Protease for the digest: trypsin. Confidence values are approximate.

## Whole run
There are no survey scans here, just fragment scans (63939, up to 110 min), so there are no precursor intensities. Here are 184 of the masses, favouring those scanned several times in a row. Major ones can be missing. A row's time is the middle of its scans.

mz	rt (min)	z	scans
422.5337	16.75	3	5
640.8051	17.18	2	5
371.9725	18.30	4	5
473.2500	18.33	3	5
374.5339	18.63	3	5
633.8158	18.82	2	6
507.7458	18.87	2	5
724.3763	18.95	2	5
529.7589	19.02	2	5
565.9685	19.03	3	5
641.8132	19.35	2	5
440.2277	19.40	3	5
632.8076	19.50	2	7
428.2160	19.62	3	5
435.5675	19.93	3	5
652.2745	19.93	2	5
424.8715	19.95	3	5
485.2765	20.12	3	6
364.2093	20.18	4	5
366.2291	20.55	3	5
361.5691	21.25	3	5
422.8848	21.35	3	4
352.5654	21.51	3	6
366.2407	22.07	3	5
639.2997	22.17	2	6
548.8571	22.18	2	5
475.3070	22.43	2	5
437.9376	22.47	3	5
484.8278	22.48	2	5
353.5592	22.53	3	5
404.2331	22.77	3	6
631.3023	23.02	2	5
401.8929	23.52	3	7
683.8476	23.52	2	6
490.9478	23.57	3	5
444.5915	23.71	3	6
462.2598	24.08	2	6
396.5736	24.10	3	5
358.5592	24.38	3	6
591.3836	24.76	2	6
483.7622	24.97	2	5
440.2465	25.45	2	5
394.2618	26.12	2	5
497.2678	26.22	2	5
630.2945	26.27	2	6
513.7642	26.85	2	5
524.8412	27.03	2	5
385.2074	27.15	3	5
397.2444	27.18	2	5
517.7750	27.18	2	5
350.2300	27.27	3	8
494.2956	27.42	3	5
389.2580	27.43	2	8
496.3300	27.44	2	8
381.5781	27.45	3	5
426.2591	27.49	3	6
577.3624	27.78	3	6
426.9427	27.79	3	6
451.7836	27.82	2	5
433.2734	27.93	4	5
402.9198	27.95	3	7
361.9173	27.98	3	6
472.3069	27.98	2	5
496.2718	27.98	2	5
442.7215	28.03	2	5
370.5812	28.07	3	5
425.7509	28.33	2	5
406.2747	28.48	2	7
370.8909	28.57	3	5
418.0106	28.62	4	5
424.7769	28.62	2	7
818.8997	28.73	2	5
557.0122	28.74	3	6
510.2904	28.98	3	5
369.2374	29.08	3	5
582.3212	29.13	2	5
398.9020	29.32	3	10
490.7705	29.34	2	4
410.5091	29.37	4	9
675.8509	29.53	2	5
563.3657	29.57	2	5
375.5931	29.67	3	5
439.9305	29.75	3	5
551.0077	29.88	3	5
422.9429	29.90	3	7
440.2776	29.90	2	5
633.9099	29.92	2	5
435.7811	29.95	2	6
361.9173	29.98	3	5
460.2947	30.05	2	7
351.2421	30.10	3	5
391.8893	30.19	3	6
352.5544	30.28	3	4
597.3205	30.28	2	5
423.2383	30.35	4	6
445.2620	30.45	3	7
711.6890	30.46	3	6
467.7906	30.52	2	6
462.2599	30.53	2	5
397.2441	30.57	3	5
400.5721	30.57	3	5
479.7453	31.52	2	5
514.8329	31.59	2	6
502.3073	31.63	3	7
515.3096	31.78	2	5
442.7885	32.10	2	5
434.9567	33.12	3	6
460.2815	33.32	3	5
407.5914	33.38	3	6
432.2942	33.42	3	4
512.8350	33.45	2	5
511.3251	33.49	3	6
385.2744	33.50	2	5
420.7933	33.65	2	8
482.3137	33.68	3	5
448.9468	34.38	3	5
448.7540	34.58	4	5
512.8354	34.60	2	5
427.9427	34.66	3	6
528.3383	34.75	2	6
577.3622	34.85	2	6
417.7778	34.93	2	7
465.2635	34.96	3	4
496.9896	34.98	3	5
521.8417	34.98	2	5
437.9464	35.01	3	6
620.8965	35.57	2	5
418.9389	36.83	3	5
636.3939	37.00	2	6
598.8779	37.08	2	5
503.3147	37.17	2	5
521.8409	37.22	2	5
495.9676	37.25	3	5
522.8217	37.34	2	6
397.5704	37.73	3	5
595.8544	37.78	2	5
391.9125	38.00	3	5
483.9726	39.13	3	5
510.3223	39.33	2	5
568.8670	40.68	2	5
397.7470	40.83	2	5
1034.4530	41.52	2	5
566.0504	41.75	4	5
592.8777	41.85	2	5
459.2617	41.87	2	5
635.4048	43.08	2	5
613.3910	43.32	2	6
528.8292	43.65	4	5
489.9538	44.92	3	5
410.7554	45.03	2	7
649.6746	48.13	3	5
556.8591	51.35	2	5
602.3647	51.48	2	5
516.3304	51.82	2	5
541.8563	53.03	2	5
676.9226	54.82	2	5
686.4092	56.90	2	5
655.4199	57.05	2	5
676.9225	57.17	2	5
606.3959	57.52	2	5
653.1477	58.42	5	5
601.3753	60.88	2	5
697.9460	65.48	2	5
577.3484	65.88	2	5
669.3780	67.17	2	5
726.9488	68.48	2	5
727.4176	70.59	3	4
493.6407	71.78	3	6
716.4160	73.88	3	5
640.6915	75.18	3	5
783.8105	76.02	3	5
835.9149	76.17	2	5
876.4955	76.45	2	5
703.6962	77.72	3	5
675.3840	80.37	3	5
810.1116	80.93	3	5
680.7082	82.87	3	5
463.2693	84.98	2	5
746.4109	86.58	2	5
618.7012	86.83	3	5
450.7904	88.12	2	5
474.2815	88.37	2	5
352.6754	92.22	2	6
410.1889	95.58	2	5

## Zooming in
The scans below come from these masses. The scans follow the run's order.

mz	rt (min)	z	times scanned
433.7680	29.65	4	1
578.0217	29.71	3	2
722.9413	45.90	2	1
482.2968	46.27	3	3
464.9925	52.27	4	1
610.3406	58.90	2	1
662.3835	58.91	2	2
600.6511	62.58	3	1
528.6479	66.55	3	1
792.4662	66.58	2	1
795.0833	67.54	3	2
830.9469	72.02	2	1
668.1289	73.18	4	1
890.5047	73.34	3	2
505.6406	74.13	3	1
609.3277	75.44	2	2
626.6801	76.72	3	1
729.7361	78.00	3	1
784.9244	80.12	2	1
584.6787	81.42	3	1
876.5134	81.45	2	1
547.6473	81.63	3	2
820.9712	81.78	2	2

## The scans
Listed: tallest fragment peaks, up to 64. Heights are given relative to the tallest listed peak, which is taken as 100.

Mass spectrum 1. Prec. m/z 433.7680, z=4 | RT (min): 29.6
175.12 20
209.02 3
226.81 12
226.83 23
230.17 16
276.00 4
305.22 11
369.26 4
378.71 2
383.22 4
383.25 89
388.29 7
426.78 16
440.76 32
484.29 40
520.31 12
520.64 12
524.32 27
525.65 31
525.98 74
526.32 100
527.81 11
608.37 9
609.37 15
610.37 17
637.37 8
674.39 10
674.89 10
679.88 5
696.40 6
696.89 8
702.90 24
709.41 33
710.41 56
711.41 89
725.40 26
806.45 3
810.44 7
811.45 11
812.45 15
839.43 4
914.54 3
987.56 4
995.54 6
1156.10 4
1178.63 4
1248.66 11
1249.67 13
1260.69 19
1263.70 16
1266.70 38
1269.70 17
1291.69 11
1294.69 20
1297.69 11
Interpretation: (+304.21)-K(+304.21)DDSAK(+304.21)R
Probability: 0.98
Next best: -
Peak labels: 175.12 y1 | 305.22 tag ion | 369.26 b1++ | 383.25 y4++ | 426.78 b2++ | 440.76 y5++ | 484.29 b3++ | 527.81 b4++ | 995.54 y6

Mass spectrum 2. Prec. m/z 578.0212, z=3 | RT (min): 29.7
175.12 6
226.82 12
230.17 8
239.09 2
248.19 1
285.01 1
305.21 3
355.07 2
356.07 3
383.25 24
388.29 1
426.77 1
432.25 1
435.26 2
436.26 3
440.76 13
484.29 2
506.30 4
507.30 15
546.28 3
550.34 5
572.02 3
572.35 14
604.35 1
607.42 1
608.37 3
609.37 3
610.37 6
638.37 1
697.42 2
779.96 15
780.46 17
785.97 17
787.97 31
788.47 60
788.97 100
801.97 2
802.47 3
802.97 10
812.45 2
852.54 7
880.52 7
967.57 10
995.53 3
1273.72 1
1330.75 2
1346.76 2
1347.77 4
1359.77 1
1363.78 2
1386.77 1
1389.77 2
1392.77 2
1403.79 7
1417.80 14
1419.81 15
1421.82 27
Same neutral mass as scan 1, in a different charge state and at about the same time. Shared peaks include scan 1's b2++, b3++, y1, y4++ and y5++.
Interpretation: (+304.21)-K(+304.21)DDSAK(+304.21)R
Probability: 0.95
Next best: -
Peak labels: 175.12 y1 | 305.21 tag ion | 383.25 y4++ | 426.77 b2++ | 432.25 y5-NH3++ | 440.76 y5++ | 484.29 b3++ | 572.02 precursor-H2O+++ | 572.35 precursor-NH3+++ | 607.42 y2 | 852.54 b2 | 880.52 y5 | 967.57 b3

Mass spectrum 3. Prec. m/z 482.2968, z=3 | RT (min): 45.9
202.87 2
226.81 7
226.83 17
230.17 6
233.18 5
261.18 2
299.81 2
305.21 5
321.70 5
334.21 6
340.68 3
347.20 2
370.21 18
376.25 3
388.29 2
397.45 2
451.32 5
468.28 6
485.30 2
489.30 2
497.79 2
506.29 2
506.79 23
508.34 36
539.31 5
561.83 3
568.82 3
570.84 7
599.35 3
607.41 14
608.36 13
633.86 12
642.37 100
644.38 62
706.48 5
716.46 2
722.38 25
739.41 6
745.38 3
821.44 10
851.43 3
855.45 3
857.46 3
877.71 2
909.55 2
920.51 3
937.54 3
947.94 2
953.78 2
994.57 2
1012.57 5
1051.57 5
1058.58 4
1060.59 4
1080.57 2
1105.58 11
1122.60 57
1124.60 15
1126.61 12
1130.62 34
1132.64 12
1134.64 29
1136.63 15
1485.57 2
Interpretation: (+304.21)-YRDVVGK(+304.21)
Probability: 0.99
Next best: -
Peak labels: 305.21 tag ion | 370.21 b3++ | 451.32 y1 | 468.28 b1 | 489.30 y6++ | 497.79 b6++ | 508.34 y2 | 607.41 y3 | 706.48 y4 | 722.38 b3-NH3 | 739.41 b3 | 821.44 b4-NH3 | 909.55 a5 | 920.51 b5-NH3 | 937.54 b5 | 994.57 b6

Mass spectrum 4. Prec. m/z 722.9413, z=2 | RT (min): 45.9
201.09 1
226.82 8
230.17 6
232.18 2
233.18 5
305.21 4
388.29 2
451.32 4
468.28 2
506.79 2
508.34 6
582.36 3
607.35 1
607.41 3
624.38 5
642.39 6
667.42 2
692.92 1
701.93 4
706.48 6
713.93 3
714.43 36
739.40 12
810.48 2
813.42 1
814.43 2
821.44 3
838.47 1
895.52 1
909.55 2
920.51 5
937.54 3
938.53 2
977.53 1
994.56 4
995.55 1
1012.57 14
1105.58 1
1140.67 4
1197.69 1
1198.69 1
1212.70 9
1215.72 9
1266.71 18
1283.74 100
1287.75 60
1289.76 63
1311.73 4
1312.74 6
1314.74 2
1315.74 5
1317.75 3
Same neutral mass as scan 3, at another charge and at about the same time. Shared peaks include scan 3's b1, b3, b5, b6, y1, y2, y3 and y4.
Interpretation: (+304.21)-YRDVVGK(+304.21)
Probability: 0.99
Next best: -
Peak labels: 305.21 tag ion | 451.32 y1 | 468.28 b1 | 508.34 y2 | 607.35 b2-NH3 | 607.41 y3 | 624.38 b2 | 706.48 y4 | 713.93 precursor-H2O++ | 714.43 precursor-NH3++ | 739.40 b3 | 810.48 a4 | 821.44 b4-NH3 | 838.47 b4 | 909.55 a5 | 920.51 b5-NH3 | 937.54 b5 | 977.53 b6-NH3 | 994.56 b6

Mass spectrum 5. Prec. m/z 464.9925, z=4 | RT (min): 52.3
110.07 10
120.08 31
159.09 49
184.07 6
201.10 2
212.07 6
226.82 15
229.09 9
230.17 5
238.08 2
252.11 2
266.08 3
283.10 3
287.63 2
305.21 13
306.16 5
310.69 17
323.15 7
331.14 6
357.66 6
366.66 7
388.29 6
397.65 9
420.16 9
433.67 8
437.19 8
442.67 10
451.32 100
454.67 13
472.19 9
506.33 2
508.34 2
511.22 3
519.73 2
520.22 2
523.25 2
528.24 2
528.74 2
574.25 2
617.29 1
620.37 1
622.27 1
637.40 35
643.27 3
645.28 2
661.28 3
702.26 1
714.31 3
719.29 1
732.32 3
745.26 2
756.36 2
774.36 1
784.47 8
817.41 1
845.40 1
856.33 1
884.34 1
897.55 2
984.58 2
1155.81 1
Interpretation: NNAGGHANHSLFWK(+304.21)
Probability: 0.99
Next best: -
Peak labels: 110.07 imm H | 120.08 imm F | 159.09 imm W | 201.10 a2 | 212.07 b2-NH3 | 229.09 b2 | 252.11 internal NH | 283.10 b3-NH3 | 305.21 tag ion | 310.69 y2-NH3++ | 323.15 internal HAN | 437.19 b9++ | 451.32 y1 | 472.19 b10-NH3++ | 528.24 b11-H2O++ | 528.74 b11-NH3++ | 620.37 y2-NH3 | 622.27 b7 | 637.40 y2 | 719.29 b8-NH3 | 784.47 y3 | 897.55 y4 | 984.58 y5

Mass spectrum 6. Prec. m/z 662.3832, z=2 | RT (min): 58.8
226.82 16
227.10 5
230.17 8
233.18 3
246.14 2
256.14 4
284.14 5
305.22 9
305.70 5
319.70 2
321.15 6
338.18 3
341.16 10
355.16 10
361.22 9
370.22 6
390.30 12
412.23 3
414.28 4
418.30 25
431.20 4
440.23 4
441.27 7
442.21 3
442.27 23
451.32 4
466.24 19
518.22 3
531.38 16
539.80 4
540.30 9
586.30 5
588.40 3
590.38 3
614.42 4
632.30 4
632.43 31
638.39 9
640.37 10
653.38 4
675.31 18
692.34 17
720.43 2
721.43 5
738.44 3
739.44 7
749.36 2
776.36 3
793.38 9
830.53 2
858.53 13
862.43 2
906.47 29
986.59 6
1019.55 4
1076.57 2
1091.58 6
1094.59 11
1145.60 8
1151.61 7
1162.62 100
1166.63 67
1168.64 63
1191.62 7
Interpretation: (+304.21)-ILTPEQYR
Probability: 0.50
Next best: (+304.21)-LLTPEQYR 0.50
I/L variants: identical fragment masses.
Peak labels, taking the likeliest candidate: 305.22 tag ion | 321.15 y2-NH3 | 338.18 y2 | 355.16 internal PEQ | 390.30 a1 | 418.30 b1 | 466.24 y3 | 518.22 internal PEQY | 531.38 b2 | 614.42 b3-H2O | 632.43 b3 | 653.38 precursor-H2O++ | 675.31 y5-NH3 | 692.34 y5 | 776.36 y6-NH3 | 793.38 y6 | 830.53 a5 | 858.53 b5 | 906.47 y7 | 986.59 b6

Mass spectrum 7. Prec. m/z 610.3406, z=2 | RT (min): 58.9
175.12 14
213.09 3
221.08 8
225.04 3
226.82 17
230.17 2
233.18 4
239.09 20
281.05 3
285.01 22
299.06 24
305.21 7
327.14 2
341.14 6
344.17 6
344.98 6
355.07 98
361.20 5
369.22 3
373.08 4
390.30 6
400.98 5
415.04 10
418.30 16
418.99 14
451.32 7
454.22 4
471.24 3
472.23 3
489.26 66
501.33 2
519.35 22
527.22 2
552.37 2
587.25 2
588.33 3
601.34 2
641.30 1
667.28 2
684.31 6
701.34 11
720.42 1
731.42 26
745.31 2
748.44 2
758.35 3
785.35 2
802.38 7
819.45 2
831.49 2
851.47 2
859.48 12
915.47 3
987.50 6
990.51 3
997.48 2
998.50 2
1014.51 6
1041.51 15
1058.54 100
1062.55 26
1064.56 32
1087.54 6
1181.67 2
Interpretation: (+304.21)-LTPDQWR
Probability: 0.99
Next best: -
Peak labels: 175.12 y1 | 305.21 tag ion | 341.14 internal PDQ | 344.17 y2-NH3 | 361.20 y2 | 390.30 a1 | 418.30 b1 | 471.24 y3-H2O | 472.23 y3-NH3 | 489.26 y3 | 501.33 b2-H2O | 519.35 b2 | 527.22 internal PDQW | 587.25 y4-NH3 | 601.34 precursor-H2O++ | 684.31 y5-NH3 | 701.34 y5 | 731.42 b4 | 785.35 y6-NH3 | 802.38 y6 | 831.49 a5 | 859.48 b5

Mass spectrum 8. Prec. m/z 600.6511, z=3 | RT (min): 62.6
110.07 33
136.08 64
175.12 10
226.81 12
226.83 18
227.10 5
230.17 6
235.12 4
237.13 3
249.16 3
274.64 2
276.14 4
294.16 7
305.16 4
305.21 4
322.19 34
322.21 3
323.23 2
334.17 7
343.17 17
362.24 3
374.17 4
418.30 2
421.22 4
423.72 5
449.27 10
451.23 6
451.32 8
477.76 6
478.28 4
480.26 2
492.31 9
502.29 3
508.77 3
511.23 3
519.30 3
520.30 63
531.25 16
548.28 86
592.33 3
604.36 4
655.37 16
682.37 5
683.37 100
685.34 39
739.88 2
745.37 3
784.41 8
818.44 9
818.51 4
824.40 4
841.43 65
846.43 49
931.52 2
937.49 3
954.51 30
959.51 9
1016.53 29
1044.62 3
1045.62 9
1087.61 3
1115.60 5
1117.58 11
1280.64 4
Interpretation: (+304.21)-GSAYYLGVHPEFR
Probability: 0.99
Next best: -
Peak labels: 110.07 imm H | 136.08 imm Y | 175.12 y1 | 227.10 internal PE | 235.12 internal HP | 237.13 internal VH | 274.64 y4++ | 294.16 internal GVH | 305.16 y2-NH3 | 305.21 tag ion | 322.19 y2 | 334.17 y5-H2O++ | 343.17 y5++ | 362.24 b1 | 374.17 internal PEF | 421.22 y7++ | 449.27 b2 | 451.23 y3 | 477.76 y8++ | 492.31 a3 | 502.29 b3-H2O | 511.23 internal HPEF | 520.30 b3 | 531.25 y4-NH3 | 548.28 y4 | 655.37 a4 | 683.37 b4 | 685.34 y5 | 739.88 b11++ | 784.41 y6 | 818.44 a5 | 824.40 y7-NH3 | 841.43 y7 | 846.43 b5 | 931.52 a6 | 937.49 y8-NH3 | 954.51 y8 | 959.51 b6 | 1016.53 b7 | 1087.61 a8 | 1115.60 b8 | 1117.58 y9 | 1280.64 y10

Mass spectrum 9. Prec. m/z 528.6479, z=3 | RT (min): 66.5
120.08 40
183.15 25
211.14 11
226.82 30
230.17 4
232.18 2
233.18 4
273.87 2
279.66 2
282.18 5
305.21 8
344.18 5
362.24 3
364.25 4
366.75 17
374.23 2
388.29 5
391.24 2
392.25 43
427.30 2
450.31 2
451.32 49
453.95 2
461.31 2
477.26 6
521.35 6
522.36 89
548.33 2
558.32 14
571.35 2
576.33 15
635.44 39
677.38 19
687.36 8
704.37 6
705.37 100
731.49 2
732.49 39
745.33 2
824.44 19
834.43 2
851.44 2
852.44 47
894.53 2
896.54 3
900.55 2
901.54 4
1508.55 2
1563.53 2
Interpretation: (+304.21)-SPSEFPLAK(+304.21)
Probability: 0.99
Next best: -
Peak labels: 120.08 imm F | 183.15 internal PL-CO | 211.14 internal PL | 282.18 internal PLA | 305.21 tag ion | 364.25 a1 | 366.75 y4++ | 392.25 b1 | 451.32 y1 | 461.31 a2 | 522.36 y2 | 558.32 b3-H2O | 576.33 b3 | 635.44 y3 | 677.38 a4 | 687.36 b4-H2O | 705.37 b4 | 732.49 y4 | 824.44 a5 | 834.43 b5-H2O | 852.44 b5

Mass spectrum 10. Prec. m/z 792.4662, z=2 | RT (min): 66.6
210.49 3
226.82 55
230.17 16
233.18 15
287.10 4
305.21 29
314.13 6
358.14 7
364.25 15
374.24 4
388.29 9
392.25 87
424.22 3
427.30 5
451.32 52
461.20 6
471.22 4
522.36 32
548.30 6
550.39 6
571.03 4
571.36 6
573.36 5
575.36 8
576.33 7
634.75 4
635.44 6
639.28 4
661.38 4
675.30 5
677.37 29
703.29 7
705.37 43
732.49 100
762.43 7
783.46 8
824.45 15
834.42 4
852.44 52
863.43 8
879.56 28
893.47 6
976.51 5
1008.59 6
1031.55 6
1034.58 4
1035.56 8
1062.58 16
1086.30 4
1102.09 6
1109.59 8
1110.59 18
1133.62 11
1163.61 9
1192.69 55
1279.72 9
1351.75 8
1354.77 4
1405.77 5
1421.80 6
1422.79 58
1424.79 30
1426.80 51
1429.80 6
Same neutral mass as scan 9, at another charge and at about the same time. Shared peaks include scan 9's b1, b3, b4, b5, y1, y2, y3 and y4.
Interpretation: (+304.21)-SPSEFPLAK(+304.21)
Probability: 0.99
Next best: -
Peak labels: 305.21 tag ion | 314.13 internal PSE | 364.25 a1 | 392.25 b1 | 451.32 y1 | 461.20 internal PSEF | 522.36 y2 | 576.33 b3 | 635.44 y3 | 705.37 b4 | 732.49 y4 | 783.46 precursor-H2O++ | 824.45 a5 | 852.44 b5 | 879.56 y5 | 1034.58 a7 | 1062.58 b7 | 1133.62 b8 | 1192.69 y8

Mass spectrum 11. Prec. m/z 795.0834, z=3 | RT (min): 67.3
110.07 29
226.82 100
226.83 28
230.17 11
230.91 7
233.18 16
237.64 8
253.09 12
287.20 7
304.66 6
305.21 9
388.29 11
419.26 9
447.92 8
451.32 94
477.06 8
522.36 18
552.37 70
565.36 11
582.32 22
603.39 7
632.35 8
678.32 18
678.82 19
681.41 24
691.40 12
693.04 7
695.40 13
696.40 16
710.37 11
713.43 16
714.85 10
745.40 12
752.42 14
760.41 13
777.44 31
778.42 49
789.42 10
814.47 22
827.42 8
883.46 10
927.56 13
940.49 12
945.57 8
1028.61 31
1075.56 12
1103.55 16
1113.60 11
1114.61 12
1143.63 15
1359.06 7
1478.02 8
Interpretation: (+304.21)-NYIGMGYHDTITPTVIQR
Probability: 0.99
Next best: -
Peak labels: 110.07 imm H | 305.21 tag ion | 419.26 b1 | 582.32 b2 | 678.32 b9++ | 678.82 b9++ iso1 | 695.40 b3 | 696.40 y6-NH3 | 713.43 y6 | 752.42 b4 | 814.47 y7 | 883.46 b5 | 927.56 y8 | 940.49 b6 | 1028.61 y9 | 1075.56 a7 | 1103.55 b7 | 1143.63 y10

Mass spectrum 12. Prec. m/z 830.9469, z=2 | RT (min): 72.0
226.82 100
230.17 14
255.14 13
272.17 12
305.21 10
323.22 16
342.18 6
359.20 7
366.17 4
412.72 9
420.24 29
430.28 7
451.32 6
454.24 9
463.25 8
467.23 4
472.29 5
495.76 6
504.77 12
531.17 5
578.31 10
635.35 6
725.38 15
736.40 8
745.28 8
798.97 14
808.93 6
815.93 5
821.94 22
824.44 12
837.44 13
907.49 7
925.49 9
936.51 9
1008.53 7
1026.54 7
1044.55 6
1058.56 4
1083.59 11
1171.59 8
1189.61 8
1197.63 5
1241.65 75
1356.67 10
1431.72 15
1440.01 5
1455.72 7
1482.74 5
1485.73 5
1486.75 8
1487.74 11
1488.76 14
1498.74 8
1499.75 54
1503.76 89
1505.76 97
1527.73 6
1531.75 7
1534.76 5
Interpretation: (+304.21)-N(+0.98)GTFVTTYLSPR
Probability: 0.99
Next best: -
Peak labels: 255.14 y2-NH3 | 272.17 y2 | 305.21 tag ion | 342.18 y3-NH3 | 359.20 y3 | 366.17 internal TTY | 420.24 b1 | 472.29 y4 | 578.31 b3 | 635.35 y5 | 725.38 b4 | 736.40 y6 | 821.94 precursor-H2O++ | 824.44 b5 | 837.44 y7 | 907.49 b6-H2O | 925.49 b6 | 936.51 y8 | 1008.53 b7-H2O | 1026.54 b7 | 1083.59 y9 | 1171.59 b8-H2O | 1189.61 b8 | 1241.65 y11

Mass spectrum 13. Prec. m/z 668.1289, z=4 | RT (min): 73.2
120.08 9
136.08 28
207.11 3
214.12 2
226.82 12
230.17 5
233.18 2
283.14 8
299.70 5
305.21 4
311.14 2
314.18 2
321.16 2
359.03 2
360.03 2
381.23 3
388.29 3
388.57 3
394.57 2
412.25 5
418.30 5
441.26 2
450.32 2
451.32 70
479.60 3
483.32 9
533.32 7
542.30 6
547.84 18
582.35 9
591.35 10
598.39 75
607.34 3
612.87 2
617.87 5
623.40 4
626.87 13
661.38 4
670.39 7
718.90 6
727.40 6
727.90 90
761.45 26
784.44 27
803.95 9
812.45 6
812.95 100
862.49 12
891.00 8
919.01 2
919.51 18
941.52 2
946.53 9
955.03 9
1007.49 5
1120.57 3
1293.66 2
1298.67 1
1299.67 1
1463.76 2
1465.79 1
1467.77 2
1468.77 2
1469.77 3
Interpretation: (+304.21)-LDK(+304.21)ESASDLGVGGAYFK(+304.21)
Probability: 0.99
Next best: -
Peak labels: 120.08 imm F | 136.08 imm Y | 214.12 internal GVG | 283.14 internal YF-CO | 299.70 y2++ | 305.21 tag ion | 311.14 internal YF | 381.23 y3++ | 418.30 b1 | 451.32 y1 | 483.32 b3++ | 533.32 b2 | 547.84 b4++ | 582.35 b5-H2O++ | 591.35 b5++ | 598.39 y2 | 617.87 b6-H2O++ | 626.87 b6++ | 661.38 b7-H2O++ | 670.39 b7++ | 718.90 b8-H2O++ | 727.90 b8++ | 761.45 y3 | 784.44 b9++ | 803.95 b10-H2O++ | 812.95 b10++ | 862.49 b11++ | 891.00 b12++ | 919.51 b13++ | 946.53 y6 | 955.03 b14++

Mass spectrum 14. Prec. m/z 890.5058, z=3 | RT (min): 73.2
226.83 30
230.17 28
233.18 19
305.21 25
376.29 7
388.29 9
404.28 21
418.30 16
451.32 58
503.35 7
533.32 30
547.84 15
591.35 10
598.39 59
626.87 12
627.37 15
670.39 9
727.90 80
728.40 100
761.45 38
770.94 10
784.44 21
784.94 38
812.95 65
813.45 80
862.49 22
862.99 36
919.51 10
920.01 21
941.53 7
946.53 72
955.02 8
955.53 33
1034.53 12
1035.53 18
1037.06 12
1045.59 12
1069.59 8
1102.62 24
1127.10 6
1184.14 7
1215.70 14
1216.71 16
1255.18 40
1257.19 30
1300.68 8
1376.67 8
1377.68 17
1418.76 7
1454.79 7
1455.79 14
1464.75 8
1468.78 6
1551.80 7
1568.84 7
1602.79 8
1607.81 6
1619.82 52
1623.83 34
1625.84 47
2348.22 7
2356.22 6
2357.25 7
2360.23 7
Same neutral mass as scan 13, in a different charge state and at about the same time. Shared peaks include scan 13's b10++, b11++, b13++, b14++, y1, y2, y3 and y6.
Interpretation: (+304.21)-LDK(+304.21)ESASDLGVGGAYFK(+304.21)
Probability: 0.99
Next best: -
Peak labels: 305.21 tag ion | 418.30 b1 | 451.32 y1 | 533.32 b2 | 547.84 b4++ | 591.35 b5++ | 598.39 y2 | 626.87 b6++ | 627.37 b6++ iso1 | 670.39 b7++ | 727.90 b8++ | 728.40 b8++ iso1 | 761.45 y3 | 784.44 b9++ | 784.94 b9++ iso1 | 812.95 b10++ | 813.45 b10++ iso1 | 862.49 b11++ | 862.99 b11++ iso1 | 919.51 b13++ | 920.01 b13++ iso1 | 946.53 y6 | 955.02 b14++ | 1045.59 y7 | 1102.62 y8 | 1215.70 y9 | 1216.71 y9 iso1 | 1454.79 b8

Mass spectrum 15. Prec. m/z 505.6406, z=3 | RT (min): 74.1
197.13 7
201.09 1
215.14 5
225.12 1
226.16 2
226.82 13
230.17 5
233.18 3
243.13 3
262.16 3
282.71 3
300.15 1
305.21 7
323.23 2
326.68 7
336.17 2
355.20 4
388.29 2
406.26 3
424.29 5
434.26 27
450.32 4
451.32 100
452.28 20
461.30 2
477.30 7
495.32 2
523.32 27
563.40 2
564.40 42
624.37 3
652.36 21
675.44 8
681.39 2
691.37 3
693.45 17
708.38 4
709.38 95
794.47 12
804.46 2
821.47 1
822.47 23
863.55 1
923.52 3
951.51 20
Interpretation: (+304.21)-FAEGLEIK(+304.21)
Probability: 0.99
Next best: -
Peak labels: 201.09 internal AE | 215.14 internal LE-CO | 225.12 internal LE-H2O | 226.16 y1++ | 243.13 internal LE | 282.71 y2++ | 300.15 internal EGL | 305.21 tag ion | 424.29 a1 | 451.32 y1 | 452.28 b1 | 495.32 a2 | 523.32 b2 | 564.40 y2 | 624.37 a3 | 652.36 b3 | 675.44 y3-H2O | 681.39 a4 | 691.37 b4-H2O | 693.45 y3 | 709.38 b4 | 794.47 a5 | 804.46 b5-H2O | 822.47 b5 | 863.55 y5 | 923.52 a6 | 951.51 b6

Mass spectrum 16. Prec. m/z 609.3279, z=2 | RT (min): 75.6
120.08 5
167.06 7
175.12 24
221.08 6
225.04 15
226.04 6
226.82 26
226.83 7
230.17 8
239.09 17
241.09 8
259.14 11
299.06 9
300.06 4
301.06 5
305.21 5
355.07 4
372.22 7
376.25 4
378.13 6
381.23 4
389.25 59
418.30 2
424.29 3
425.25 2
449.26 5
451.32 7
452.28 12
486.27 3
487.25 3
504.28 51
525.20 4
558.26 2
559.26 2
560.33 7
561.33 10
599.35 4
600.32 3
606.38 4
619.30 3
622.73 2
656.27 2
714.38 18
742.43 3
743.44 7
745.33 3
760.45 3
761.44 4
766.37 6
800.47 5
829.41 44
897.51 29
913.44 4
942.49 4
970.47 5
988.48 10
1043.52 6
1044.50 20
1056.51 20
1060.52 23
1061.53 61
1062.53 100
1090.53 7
Interpretation: (+304.21)-FFDDLTR
Probability: 0.99
Next best: -
Peak labels: 120.08 imm F | 175.12 y1 | 259.14 y2-NH3 | 305.21 tag ion | 372.22 y3-NH3 | 378.13 internal FDD | 389.25 y3 | 424.29 a1 | 452.28 b1 | 486.27 y4-H2O | 487.25 y4-NH3 | 504.28 y4 | 599.35 b2 | 600.32 precursor-H2O++ | 619.30 y5 | 714.38 b3 | 766.37 y6 | 829.41 b4 | 942.49 b5
Probable co-eluting peptide: (+304.21)-AQGISAVPGVNLIER [z=3] - 561.33 b3 | 743.44 y6 | 761.44 b5 | 800.47 y7 | 897.51 y8

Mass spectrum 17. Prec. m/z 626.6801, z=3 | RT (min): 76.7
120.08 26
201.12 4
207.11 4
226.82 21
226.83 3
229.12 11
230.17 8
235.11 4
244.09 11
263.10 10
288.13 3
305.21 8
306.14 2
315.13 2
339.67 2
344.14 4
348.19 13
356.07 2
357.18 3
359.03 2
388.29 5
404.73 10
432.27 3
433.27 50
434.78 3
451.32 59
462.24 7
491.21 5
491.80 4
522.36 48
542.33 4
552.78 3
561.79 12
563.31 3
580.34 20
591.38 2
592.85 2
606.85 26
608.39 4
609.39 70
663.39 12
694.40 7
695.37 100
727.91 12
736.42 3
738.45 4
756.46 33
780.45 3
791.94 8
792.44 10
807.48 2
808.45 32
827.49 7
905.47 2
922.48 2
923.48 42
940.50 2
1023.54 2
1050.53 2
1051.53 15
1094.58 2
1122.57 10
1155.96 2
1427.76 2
Interpretation: (+304.21)-QFDLDQAFSAK(+304.21)
Probability: 0.99
Next best: -
Peak labels: 120.08 imm F | 201.12 internal DL-CO | 207.11 internal FS-CO | 229.12 internal DL | 235.11 internal FS | 244.09 internal DQ | 263.10 internal FD | 288.13 internal AFS-H2O | 305.21 tag ion | 306.14 internal AFS | 315.13 internal DQA | 344.14 internal DLD | 357.18 internal LDQ | 433.27 b1 | 451.32 y1 | 491.21 internal FDLD | 522.36 y2 | 563.31 b2-NH3 | 580.34 b2 | 591.38 y3-H2O | 609.39 y3 | 695.37 b3 | 738.45 y4-H2O | 756.46 y4 | 780.45 a4 | 808.45 b4 | 827.49 y5 | 905.47 b5-H2O | 923.48 b5 | 1023.54 a6 | 1051.53 b6 | 1094.58 a7 | 1122.57 b7

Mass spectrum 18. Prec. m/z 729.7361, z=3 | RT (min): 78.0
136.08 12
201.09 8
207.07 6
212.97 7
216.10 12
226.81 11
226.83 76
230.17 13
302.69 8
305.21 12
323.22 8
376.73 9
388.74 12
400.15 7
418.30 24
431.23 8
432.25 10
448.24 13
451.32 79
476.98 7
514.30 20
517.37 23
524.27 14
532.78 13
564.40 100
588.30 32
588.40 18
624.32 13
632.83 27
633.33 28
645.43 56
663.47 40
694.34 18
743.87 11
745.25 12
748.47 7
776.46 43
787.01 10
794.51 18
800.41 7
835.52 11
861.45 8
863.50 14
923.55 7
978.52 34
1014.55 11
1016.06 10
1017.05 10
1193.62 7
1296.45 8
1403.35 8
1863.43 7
Interpretation: (+304.21)-IVAGMSDSQAEMVLK(+304.21)
Probability: 0.99
Next best: -
Peak labels: 201.09 internal AE | 216.10 internal SQ | 305.21 tag ion | 418.30 b1 | 451.32 y1 | 517.37 b2 | 564.40 y2 | 588.40 b3 | 645.43 b4 | 663.47 y3 | 748.47 a5 | 776.46 b5 | 794.51 y4 | 863.50 b6 | 923.55 y5 | 978.52 b7

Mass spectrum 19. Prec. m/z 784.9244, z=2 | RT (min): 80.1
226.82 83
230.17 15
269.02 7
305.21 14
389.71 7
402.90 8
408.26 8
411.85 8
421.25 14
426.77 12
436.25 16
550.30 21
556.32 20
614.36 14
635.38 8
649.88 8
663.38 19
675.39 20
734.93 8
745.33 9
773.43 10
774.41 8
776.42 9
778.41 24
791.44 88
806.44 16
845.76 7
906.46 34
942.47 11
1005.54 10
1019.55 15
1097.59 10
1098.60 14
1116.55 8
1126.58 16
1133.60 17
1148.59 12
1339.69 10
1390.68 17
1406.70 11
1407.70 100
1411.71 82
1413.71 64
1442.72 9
Interpretation: (+304.21)-MNLDQLEFVR
Probability: 0.99
Next best: -
Peak labels: 305.21 tag ion | 408.26 a1 | 421.25 y3 | 436.25 b1 | 550.30 b2 | 635.38 a3 | 663.38 b3 | 773.43 y6-H2O | 774.41 y6-NH3 | 776.42 precursor-NH3++ | 778.41 b4 | 791.44 y6 | 906.46 b5 | 1019.55 b6 | 1116.55 y9-NH3 | 1133.60 y9 | 1148.59 b7

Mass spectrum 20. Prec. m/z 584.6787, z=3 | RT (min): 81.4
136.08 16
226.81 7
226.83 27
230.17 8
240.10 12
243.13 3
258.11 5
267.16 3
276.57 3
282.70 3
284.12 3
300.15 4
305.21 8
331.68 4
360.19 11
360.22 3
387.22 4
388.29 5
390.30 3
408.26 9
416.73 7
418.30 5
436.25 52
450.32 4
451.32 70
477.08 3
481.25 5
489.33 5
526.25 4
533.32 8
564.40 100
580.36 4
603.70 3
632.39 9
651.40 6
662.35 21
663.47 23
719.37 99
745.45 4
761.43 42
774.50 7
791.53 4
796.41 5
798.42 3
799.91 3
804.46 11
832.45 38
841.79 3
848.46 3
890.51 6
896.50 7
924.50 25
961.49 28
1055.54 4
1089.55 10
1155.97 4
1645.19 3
Interpretation: (+304.21)-MPEGLEQVLK(+304.21)
Probability: 0.99
Next best: -
Peak labels: 240.10 internal EQ-H2O | 243.13 internal LE | 258.11 internal EQ | 282.70 y2++ | 284.12 internal PEG | 300.15 internal EGL | 305.21 tag ion | 408.26 a1 | 436.25 b1 | 451.32 y1 | 526.25 internal PEGLE | 564.40 y2 | 662.35 b3 | 663.47 y3 | 719.37 b4 | 774.50 y4-NH3 | 791.53 y4 | 804.46 a5 | 832.45 b5 | 961.49 b6 | 1089.55 b7

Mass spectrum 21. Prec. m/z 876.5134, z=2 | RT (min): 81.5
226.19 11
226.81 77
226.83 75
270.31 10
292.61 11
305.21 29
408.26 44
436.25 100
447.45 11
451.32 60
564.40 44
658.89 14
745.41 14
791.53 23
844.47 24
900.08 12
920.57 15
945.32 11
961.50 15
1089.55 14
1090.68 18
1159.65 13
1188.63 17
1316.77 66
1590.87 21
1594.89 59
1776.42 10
Same neutral mass as scan 20, in a different charge state and at about the same time. Shared peaks include that scan's b1, b6, b7, y1, y2 and y4.
Interpretation: (+304.21)-MPEGLEQVLK(+304.21)
Probability: 0.99
Next best: -
Peak labels: 305.21 tag ion | 408.26 a1 | 436.25 b1 | 451.32 y1 | 564.40 y2 | 658.89 y9++ | 791.53 y4 | 920.57 y5 | 961.50 b6 | 1089.55 b7 | 1090.68 y7 | 1188.63 b8 | 1316.77 y9

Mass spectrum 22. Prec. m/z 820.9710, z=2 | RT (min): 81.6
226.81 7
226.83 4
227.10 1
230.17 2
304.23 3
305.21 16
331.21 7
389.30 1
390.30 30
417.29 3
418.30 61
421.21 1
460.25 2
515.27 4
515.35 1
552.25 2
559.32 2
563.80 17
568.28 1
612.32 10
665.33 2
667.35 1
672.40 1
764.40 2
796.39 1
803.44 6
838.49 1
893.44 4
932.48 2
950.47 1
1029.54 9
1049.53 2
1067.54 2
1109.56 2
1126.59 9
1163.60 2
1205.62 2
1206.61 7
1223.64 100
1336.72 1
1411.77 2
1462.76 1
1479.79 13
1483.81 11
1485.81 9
Interpretation: (+304.21)-IPPPEMLVEGVR
Probability: 0.99
Next best: -
Peak labels: 227.10 internal PE | 305.21 tag ion | 331.21 y3 | 390.30 a1 | 418.30 b1 | 421.21 internal PPPE | 460.25 y4 | 515.27 y9++ | 515.35 b2 | 552.25 internal PPPEM | 559.32 y5 | 563.80 y10++ | 568.28 internal PPEML | 612.32 y11++ | 665.33 internal PPPEML | 667.35 internal PPEMLV | 672.40 y6 | 803.44 y7 | 838.49 b5 | 932.48 y8 | 1029.54 y9 | 1109.56 y10-NH3 | 1126.59 y10 | 1205.62 y11-H2O | 1206.61 y11-NH3 | 1223.64 y11

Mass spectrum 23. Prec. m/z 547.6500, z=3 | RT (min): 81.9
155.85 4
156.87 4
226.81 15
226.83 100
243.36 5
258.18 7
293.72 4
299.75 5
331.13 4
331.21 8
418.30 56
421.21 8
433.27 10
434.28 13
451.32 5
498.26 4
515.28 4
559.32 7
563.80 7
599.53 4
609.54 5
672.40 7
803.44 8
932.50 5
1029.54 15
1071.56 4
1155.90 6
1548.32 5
The same neutral mass as scan 22, in a different charge state and at about the same time. Recurring here: scan 22's y3, y5, y6, y7, y8, y9, y9++ and y10++.
Interpretation: (+304.21)-IPPPEMLVEGVR
Probability: 0.99
Next best: -
Peak labels: 331.21 y3 | 418.30 b1 | 421.21 internal PPPE | 515.28 y9++ | 559.32 y5 | 563.80 y10++ | 672.40 y6 | 803.44 y7 | 932.50 y8 | 1029.54 y9

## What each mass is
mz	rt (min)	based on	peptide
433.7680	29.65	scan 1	(+304.21)-K(+304.21)DDSAK(+304.21)R
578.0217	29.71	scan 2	(+304.21)-K(+304.21)DDSAK(+304.21)R
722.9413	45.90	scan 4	(+304.21)-YRDVVGK(+304.21)
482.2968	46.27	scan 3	(+304.21)-YRDVVGK(+304.21)
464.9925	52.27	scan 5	NNAGGHANHSLFWK(+304.21)
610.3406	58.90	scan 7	(+304.21)-LTPDQWR
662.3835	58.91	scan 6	(+304.21)-ILTPEQYR (I or L uncertain)
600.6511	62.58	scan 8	(+304.21)-GSAYYLGVHPEFR
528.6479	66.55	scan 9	(+304.21)-SPSEFPLAK(+304.21)
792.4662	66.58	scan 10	(+304.21)-SPSEFPLAK(+304.21)
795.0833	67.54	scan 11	(+304.21)-NYIGMGYHDTITPTVIQR
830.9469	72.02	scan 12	(+304.21)-N(+0.98)GTFVTTYLSPR
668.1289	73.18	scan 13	(+304.21)-LDK(+304.21)ESASDLGVGGAYFK(+304.21)
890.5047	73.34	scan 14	(+304.21)-LDK(+304.21)ESASDLGVGGAYFK(+304.21)
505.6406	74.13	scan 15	(+304.21)-FAEGLEIK(+304.21)
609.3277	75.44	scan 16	(+304.21)-FFDDLTR
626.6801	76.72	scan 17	(+304.21)-QFDLDQAFSAK(+304.21)
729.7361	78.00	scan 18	(+304.21)-IVAGMSDSQAEMVLK(+304.21)
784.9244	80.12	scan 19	(+304.21)-MNLDQLEFVR
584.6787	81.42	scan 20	(+304.21)-MPEGLEQVLK(+304.21)
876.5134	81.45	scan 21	(+304.21)-MPEGLEQVLK(+304.21)
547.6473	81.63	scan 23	(+304.21)-IPPPEMLVEGVR
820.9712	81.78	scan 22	(+304.21)-IPPPEMLVEGVR